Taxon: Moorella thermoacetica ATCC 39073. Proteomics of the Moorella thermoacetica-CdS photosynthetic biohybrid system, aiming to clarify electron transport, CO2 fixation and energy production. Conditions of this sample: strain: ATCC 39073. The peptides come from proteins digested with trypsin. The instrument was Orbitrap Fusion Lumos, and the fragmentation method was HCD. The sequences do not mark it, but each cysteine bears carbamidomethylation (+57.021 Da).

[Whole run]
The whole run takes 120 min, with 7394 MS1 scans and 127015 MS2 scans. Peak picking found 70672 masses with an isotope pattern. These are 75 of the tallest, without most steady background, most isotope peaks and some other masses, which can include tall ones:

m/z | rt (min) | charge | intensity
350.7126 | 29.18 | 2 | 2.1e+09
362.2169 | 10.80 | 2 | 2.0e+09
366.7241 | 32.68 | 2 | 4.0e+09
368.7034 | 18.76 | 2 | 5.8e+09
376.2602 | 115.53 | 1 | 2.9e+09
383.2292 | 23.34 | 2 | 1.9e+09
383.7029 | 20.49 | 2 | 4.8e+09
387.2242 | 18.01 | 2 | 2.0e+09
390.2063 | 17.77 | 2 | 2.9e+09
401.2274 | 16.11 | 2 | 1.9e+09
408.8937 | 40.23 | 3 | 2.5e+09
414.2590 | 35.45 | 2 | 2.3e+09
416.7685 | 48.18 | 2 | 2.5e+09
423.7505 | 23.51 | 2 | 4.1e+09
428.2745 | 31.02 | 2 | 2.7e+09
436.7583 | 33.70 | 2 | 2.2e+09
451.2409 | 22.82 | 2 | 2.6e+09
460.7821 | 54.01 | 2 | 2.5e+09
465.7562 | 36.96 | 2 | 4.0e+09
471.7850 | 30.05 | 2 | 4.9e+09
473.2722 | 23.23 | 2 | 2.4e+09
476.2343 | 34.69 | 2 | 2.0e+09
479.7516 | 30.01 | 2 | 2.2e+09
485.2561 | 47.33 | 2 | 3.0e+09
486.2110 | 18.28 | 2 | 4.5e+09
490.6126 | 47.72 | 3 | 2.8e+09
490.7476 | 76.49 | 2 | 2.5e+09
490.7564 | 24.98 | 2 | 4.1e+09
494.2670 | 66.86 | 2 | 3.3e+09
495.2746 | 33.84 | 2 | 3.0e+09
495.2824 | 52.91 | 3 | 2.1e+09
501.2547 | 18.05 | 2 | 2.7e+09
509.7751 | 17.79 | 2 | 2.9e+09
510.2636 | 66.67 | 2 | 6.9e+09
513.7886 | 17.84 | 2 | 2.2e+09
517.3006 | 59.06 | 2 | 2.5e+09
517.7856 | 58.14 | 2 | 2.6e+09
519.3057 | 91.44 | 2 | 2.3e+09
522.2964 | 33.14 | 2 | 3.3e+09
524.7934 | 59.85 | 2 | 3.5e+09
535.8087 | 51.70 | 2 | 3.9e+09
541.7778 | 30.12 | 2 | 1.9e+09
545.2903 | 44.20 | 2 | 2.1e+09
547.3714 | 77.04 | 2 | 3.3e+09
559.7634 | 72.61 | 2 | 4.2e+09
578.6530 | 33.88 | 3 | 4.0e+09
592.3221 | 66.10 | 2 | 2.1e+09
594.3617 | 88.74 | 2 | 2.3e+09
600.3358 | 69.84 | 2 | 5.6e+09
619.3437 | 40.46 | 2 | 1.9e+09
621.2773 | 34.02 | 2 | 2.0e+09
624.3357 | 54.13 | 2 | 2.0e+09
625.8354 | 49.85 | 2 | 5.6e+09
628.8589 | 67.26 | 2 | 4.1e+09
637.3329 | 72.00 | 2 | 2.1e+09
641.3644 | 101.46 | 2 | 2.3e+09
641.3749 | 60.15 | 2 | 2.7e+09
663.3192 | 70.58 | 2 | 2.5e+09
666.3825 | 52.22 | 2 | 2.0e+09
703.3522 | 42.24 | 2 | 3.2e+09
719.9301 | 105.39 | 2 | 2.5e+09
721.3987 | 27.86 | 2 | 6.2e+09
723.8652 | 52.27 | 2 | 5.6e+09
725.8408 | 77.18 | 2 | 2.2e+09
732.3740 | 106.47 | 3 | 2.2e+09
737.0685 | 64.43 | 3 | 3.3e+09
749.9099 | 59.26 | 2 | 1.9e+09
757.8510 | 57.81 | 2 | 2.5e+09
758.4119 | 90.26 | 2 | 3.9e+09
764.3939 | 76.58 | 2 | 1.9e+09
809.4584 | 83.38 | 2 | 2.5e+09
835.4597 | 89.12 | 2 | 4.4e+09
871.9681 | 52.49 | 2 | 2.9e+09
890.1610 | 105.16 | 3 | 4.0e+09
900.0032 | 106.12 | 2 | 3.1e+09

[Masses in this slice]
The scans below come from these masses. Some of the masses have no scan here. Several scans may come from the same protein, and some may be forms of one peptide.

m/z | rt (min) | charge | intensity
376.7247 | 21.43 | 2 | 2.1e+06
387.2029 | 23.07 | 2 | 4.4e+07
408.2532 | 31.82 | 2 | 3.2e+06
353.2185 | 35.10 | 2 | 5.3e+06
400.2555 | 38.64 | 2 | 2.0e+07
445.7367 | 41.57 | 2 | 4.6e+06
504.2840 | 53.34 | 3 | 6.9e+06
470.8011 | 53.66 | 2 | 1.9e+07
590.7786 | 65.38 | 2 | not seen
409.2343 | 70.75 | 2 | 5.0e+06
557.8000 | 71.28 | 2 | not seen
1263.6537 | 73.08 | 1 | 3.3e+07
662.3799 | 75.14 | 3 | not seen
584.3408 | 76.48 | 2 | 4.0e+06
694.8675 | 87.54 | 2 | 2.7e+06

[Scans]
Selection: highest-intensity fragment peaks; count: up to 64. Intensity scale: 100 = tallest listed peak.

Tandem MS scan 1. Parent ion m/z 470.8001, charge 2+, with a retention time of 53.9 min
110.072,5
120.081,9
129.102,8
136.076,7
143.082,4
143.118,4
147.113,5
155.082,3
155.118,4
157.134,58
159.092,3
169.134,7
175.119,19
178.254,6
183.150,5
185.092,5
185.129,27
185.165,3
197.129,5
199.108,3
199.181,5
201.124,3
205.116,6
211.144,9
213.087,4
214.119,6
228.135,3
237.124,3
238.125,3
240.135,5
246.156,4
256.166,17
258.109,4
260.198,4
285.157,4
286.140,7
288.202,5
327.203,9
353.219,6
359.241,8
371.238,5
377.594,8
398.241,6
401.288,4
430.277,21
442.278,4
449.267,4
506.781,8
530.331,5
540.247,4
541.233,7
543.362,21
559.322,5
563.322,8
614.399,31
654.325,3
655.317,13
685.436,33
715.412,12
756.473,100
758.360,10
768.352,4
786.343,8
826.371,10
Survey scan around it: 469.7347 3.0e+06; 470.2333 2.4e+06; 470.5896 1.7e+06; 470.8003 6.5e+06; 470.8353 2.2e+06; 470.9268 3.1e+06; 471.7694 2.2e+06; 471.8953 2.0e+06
Fragment matches:
y_1	175.119
y_2	246.156
y_3	359.241
y_4	430.277
y_5	543.362
y_6	614.399
y_7	685.436
y_8	756.473
b_2	185.129
b_3	256.166
b_4	327.203
b_5	398.241
a_2	157.134
internal AA	143.082
internal AAA	214.119
Match: AIAAALALAR (confidence 0.90)

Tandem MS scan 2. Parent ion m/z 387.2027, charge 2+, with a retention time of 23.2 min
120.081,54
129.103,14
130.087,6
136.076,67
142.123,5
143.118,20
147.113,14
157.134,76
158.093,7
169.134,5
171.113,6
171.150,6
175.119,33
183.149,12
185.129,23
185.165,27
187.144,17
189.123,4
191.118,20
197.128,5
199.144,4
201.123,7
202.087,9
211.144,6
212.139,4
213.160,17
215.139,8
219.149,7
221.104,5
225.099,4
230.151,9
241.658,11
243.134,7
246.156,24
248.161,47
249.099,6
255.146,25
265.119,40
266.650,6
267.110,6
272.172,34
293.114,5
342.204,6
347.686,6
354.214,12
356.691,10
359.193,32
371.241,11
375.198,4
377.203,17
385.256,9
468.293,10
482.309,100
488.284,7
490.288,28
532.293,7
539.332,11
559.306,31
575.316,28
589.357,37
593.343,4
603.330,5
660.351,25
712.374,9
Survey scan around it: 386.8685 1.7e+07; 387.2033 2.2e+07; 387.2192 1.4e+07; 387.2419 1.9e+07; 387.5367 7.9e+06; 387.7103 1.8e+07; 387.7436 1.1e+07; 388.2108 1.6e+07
Fragment matches: none
Match: no peptide assigned

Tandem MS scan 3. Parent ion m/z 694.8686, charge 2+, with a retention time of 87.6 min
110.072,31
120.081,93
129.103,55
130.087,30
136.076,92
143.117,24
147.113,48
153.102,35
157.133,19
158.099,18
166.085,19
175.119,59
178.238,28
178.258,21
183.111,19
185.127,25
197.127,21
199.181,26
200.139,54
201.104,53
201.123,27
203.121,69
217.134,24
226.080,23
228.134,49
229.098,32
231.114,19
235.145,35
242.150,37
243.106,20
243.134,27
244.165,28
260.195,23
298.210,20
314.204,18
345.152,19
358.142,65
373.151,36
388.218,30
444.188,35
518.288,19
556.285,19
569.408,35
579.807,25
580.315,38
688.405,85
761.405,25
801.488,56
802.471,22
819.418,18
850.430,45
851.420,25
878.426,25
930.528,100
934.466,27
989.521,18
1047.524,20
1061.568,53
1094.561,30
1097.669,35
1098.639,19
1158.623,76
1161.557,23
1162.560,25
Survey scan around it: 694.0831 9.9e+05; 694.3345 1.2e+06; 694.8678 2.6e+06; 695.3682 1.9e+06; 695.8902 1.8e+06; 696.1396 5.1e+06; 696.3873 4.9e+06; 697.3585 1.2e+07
Fragment matches:
y_1	175.119
y_4	518.288
y_6	688.405
y_7	801.488
y_8	930.528
y_9	1061.568
y_10	1158.623
y_10^2	579.807
b_2	231.114
a_2	203.121
internal PME	358.142
Match: MVPMELGITLER (confidence 0.99)

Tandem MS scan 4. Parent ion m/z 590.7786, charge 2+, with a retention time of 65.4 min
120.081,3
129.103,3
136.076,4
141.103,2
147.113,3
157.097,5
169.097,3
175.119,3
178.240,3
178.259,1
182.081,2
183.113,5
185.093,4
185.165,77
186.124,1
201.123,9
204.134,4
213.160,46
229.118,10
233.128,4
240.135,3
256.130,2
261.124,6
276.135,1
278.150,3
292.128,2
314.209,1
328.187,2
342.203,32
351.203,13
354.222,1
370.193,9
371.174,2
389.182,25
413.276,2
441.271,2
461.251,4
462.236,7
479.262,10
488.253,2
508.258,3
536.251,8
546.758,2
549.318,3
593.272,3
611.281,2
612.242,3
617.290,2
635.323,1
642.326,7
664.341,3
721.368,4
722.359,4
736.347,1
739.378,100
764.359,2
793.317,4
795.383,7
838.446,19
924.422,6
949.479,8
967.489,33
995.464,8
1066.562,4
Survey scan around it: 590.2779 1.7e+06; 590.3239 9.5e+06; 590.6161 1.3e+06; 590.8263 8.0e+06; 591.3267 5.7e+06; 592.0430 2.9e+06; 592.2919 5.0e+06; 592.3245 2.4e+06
Fragment matches:
y_1	175.119
y_4	549.318
y_5	664.341
y_6	795.383
y_7	924.422
y_8	995.464
y_9^2	546.758
b_2	185.093
b_3	256.130
a_2	157.097
immonium F	120.081
Match: SPAEMDNLFR isolated at M+1 (confidence 0.90)

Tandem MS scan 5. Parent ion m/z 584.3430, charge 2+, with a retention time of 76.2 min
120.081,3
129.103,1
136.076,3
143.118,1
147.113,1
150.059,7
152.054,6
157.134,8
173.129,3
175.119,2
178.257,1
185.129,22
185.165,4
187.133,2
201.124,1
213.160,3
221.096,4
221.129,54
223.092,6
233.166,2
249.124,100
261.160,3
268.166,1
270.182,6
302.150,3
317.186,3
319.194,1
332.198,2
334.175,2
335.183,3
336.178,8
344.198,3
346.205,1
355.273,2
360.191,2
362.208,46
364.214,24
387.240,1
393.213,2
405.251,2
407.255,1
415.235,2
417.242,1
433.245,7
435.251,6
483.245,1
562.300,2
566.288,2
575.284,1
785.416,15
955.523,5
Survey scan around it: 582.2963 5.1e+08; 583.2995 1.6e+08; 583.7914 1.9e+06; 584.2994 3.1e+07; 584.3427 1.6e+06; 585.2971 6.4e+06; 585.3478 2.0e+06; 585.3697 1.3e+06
Fragment matches:
y_1	175.119
y_5	575.284
y_7	785.416
y_7^2	393.213
y_9	955.523
b_2	213.160
b_3	270.182
a_2	185.165
Match: VLGLPLGEVDR (confidence 0.90)

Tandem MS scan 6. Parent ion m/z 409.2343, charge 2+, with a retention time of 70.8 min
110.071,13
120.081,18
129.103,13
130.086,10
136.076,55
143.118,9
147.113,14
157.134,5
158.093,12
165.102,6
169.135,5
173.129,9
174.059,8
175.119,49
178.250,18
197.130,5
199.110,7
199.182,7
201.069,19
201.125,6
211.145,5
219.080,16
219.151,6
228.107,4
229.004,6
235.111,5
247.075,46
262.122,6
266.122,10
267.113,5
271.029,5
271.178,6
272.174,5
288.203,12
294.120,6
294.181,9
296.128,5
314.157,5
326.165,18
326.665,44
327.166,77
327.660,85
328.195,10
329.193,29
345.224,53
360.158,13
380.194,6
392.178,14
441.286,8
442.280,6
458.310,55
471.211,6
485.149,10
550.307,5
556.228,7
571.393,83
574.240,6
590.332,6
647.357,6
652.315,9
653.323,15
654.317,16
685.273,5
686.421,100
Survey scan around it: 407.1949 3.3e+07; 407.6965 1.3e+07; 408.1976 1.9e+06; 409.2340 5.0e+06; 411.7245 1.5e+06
Fragment matches:
y_1	175.119
y_2	288.203
y_3	345.224
y_4	458.310
y_5	571.393
y_6	686.421
b_2	247.075
b_3	360.158
y_1-17	158.093
y_2-17	271.178
y_3-17	328.195
y_4-17	441.286
a_2	219.080
Match: MDLLGLR (confidence 0.99)

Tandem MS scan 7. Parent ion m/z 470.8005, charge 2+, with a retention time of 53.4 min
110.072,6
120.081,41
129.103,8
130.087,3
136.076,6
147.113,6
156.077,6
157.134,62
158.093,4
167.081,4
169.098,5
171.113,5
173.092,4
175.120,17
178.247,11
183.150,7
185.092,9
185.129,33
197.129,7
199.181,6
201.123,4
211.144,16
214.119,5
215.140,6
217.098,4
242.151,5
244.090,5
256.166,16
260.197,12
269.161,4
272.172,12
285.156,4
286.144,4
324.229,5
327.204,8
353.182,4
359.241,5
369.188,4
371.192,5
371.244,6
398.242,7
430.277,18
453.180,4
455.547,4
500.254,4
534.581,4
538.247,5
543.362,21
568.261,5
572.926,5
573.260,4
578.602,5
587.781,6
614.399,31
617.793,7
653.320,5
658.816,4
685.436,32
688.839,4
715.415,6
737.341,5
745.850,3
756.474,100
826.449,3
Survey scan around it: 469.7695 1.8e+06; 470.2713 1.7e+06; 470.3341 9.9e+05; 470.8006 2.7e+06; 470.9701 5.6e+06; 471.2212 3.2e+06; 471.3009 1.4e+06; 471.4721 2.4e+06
The same precursor as scan 1 and at about the same time. Shared peaks include that scan's b_5, y_1, y_3, y_4, y_5, y_6, y_7 and y_8.
Fragment matches:
y_1	175.120
y_3	359.241
y_4	430.277
y_5	543.362
y_6	614.399
y_7	685.436
y_8	756.474
b_2	185.129
b_3	256.166
b_4	327.204
b_5	398.242
y_1-17	158.093
a_2	157.134
internal AAA	214.119
Match: AIAAALALAR (confidence 0.90)

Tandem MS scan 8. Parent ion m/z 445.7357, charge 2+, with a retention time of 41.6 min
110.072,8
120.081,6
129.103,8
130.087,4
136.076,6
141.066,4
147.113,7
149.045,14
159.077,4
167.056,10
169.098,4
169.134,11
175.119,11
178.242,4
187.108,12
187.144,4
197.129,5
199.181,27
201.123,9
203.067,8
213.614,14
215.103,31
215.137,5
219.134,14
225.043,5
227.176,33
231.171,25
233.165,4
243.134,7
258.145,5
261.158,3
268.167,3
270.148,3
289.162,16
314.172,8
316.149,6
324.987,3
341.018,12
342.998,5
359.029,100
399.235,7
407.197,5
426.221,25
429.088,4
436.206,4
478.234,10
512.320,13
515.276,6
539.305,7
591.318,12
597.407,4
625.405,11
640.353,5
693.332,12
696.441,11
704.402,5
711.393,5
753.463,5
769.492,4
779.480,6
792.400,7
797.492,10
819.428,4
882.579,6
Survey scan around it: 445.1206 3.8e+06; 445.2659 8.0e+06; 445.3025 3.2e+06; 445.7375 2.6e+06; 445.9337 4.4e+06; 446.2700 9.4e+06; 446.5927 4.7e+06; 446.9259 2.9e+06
Fragment matches:
y_1	147.113
y_3	407.197
y_4	478.234
y_5	591.318
y_6	704.402
y_7	819.428
y_1-18	129.103
y_1-17	130.087
y_2-18	258.145
a_2	159.077
Match: ADILAMEK (confidence 0.90)
Another precursor seems to contribute: RLELLATIHGGR, charge 3, m/z 445.93; its peaks: y_1 175.119, y_3 289.162, b_3 399.235, y_4 426.221, b_4 512.320, y_5 539.305, b_5 625.405, y_6 640.353, b_6 696.441, y_7 711.393, b_7 797.492

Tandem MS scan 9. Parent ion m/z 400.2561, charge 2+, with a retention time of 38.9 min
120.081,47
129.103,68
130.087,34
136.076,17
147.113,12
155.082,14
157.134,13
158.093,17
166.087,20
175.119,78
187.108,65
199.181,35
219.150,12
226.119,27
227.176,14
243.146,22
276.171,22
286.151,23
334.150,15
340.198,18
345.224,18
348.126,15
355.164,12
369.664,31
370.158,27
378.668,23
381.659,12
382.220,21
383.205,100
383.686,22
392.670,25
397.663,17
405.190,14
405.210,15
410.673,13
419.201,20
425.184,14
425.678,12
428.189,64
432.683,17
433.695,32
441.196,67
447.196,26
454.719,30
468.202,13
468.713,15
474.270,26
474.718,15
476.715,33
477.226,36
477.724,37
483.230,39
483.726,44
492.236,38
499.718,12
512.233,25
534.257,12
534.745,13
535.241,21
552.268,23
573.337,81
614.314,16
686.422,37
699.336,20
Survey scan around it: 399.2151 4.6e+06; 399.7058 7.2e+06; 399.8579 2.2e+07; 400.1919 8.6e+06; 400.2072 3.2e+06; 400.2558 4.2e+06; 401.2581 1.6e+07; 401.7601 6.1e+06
Fragment matches: none
Match: no confident match

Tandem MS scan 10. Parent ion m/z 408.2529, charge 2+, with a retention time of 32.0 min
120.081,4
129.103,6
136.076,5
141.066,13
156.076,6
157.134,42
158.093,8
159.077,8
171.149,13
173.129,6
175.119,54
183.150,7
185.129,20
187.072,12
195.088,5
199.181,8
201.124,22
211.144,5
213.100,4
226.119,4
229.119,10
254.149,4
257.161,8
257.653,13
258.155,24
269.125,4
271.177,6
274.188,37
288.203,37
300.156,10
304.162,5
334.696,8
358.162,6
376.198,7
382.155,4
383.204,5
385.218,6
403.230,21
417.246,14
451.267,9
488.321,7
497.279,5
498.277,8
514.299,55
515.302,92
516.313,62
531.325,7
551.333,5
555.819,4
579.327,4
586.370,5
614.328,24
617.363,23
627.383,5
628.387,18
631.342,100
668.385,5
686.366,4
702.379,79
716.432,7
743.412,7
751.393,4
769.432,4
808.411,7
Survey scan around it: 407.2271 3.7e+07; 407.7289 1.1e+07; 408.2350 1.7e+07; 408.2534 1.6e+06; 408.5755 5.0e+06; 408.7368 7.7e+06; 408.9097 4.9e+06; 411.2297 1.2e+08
Fragment matches:
y_1	175.119
y_2	288.203
y_4	488.321
y_5	617.363
y_6	716.432
y_1-17	158.093
y_2-17	271.177
a_2	171.149
Match: VVESLIR (confidence 0.90)
Another precursor seems to contribute: ADLPLER, charge 2, m/z 407.23; its peaks: b_2 187.072, b_3 300.156, y_2 304.162, y_3 417.246, y_4 514.299, y_5 627.383

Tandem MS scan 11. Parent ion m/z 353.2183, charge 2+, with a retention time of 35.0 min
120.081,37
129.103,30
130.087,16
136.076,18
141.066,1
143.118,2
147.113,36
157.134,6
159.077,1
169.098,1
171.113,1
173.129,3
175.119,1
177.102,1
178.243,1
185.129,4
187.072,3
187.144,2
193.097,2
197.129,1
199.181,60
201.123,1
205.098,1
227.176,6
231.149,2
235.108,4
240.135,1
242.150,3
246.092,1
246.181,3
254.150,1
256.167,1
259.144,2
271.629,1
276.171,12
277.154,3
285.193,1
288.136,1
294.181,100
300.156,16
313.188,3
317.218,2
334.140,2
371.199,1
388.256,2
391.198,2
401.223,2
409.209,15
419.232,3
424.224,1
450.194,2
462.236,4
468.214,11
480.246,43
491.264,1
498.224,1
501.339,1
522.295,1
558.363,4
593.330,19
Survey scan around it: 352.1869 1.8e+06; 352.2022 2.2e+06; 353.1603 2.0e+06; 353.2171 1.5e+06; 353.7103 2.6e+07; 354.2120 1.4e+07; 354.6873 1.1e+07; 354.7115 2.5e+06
Fragment matches:
y_1	147.113
y_2	246.181
y_3	317.218
y_4	388.256
y_5	501.339
y_6	558.363
b_2	205.098
y_1-18	129.103
y_1-17	130.087
a_2	177.102
internal GLA	242.150
internal LAA	256.167
internal GLAA	313.188
immonium F	120.081
Match: FGLAAVK (confidence 0.99)

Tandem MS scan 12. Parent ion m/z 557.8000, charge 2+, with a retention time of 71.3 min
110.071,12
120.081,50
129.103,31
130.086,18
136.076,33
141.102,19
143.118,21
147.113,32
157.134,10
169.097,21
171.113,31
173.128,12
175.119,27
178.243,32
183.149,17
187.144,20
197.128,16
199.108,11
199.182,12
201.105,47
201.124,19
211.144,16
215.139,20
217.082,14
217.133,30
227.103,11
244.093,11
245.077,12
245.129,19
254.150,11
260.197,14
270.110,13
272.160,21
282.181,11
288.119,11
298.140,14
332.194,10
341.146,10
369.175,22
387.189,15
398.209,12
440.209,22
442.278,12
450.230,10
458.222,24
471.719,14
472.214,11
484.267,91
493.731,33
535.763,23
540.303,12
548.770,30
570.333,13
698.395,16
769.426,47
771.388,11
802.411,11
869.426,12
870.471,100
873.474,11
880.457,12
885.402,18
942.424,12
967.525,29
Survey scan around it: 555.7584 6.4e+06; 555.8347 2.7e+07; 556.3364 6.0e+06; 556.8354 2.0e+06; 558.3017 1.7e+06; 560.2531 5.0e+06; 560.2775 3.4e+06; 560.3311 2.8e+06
Fragment matches:
y_1	147.113
y_2	260.197
y_4	570.333
y_5	698.395
y_6	769.426
y_7	870.471
y_8	967.525
y_8^2	484.267
b_2	245.129
y_1-18	129.103
y_1-17	130.086
a_2	217.133
immonium F	120.081
immonium Y	136.076
Match: FPTAQFYLK (confidence 0.99)

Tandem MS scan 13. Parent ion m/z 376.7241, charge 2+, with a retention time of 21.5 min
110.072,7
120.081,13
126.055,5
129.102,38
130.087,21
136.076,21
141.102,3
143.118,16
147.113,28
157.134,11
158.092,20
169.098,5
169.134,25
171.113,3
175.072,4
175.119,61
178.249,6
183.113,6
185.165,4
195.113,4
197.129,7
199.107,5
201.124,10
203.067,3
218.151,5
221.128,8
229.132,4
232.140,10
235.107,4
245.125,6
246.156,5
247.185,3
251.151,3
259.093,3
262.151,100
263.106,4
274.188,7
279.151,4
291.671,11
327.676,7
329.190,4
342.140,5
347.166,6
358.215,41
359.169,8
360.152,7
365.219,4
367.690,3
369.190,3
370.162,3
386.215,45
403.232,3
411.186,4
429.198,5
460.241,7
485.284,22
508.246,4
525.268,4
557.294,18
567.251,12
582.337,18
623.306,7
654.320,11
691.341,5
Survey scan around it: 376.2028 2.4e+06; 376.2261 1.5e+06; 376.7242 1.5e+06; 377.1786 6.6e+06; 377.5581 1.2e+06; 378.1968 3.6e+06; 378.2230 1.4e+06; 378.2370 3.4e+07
Fragment matches:
y_1	175.119
y_2	232.140
y_3	329.190
y_4	386.215
y_5	485.284
y_6	582.337
y_6^2	291.671
b_2	171.113
y_1-17	158.092
y_4-17	369.190
a_2	143.118
Match: GIPVGPGR (confidence 0.99)

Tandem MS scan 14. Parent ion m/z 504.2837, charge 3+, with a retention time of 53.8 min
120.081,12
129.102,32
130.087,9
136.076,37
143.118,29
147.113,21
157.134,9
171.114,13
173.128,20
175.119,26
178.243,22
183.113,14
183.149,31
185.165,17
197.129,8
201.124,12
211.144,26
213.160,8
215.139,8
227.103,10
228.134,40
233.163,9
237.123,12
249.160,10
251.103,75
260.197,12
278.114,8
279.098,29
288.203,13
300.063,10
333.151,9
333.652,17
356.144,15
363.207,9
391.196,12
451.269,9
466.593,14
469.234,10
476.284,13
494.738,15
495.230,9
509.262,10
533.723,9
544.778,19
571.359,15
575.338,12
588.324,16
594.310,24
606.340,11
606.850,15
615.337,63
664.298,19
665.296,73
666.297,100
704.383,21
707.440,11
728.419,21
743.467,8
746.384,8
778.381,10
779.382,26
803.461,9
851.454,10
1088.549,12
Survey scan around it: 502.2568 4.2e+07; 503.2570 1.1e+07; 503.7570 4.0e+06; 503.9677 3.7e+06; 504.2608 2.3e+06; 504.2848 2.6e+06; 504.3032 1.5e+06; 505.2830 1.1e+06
Fragment matches:
y_1	175.119
y_2	288.203
y_3	451.269
y_4	588.324
y_8^2	509.262
y_9	1088.549
y_9^2	544.778
y_10^2	594.310
y_12^3	466.593
b_2	211.144
a_2	183.149
immonium Y	136.076
Match: IPLVATNDVHYIR (confidence 0.99)

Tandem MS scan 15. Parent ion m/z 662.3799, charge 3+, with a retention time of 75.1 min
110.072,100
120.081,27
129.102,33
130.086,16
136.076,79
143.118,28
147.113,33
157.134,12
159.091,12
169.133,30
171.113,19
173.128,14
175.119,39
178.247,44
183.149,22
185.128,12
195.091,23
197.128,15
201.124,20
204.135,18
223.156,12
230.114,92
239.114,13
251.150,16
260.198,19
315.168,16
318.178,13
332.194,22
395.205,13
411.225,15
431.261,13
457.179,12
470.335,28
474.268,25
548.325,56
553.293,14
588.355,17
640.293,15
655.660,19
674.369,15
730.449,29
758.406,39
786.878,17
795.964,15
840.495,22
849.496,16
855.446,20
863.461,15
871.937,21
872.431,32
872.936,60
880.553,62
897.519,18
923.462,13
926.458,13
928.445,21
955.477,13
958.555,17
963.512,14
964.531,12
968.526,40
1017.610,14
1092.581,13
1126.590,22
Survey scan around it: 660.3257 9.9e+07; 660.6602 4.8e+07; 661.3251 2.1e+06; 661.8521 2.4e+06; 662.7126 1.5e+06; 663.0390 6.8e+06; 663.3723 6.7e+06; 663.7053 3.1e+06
Fragment matches:
y_1	147.113
y_2	260.198
y_4	470.335
y_8	880.553
y_9	1017.610
y_14^2	795.964
b_2	195.091
b_4	395.205
b_8	855.446
b_9	968.526
b_10^2	553.293
b_14^2	758.406
b_16^2	863.461
y_1-18	129.102
y_1-17	130.086
b_7-18	674.369
internal PALE	411.225
immonium H	110.072
immonium Y	136.076
Match: HGVTPISYLHPALEPILK (confidence 0.90)

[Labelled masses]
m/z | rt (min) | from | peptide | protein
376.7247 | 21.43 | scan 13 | GIPVGPGR | DNA polymerase III subunit alpha (Q2RHB7)
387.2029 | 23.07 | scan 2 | unassigned | -
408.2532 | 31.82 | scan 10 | VVESLIR | DNA polymerase III subunit alpha (Q2RHB7)
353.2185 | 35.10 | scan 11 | FGLAAVK | DNA polymerase III subunit alpha (Q2RHB7)
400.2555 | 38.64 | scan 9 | unassigned | -
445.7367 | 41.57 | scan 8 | ADILAMEK | DNA polymerase III subunit alpha (Q2RHB7)
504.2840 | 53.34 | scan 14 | IPLVATNDVHYIR | DNA polymerase III subunit alpha (Q2RHB7)
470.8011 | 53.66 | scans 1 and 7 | AIAAALALAR | -
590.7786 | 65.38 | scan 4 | SPAEMDNLFR isolated at M+1 | DNA polymerase III subunit alpha (Q2RHB7)
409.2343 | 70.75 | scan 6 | MDLLGLR | DNA polymerase III subunit alpha (Q2RHB7)
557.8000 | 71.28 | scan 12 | FPTAQFYLK | DNA polymerase III subunit alpha (Q2RHB7)
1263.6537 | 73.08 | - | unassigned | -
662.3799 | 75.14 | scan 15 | HGVTPISYLHPALEPILK | DNA polymerase III subunit alpha (Q2RHB7)
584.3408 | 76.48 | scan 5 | VLGLPLGEVDR | DNA polymerase III subunit alpha (Q2RHB7)
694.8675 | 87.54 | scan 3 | MVPMELGITLER | DNA polymerase III subunit alpha (Q2RHB7)

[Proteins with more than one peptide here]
- Scans 3, 4, 5, 6, 8, 10, 11, 12, 13, 14 and 15: 11 peptides of DNA polymerase III subunit alpha (Moth_1872, Q2RHB7). These scans cover residues 199-211, 238-256, 351-358, 444-454, 458-469, 548-554, 646-663, 817-823, 862-868 and 929-936 of its 1156 residues.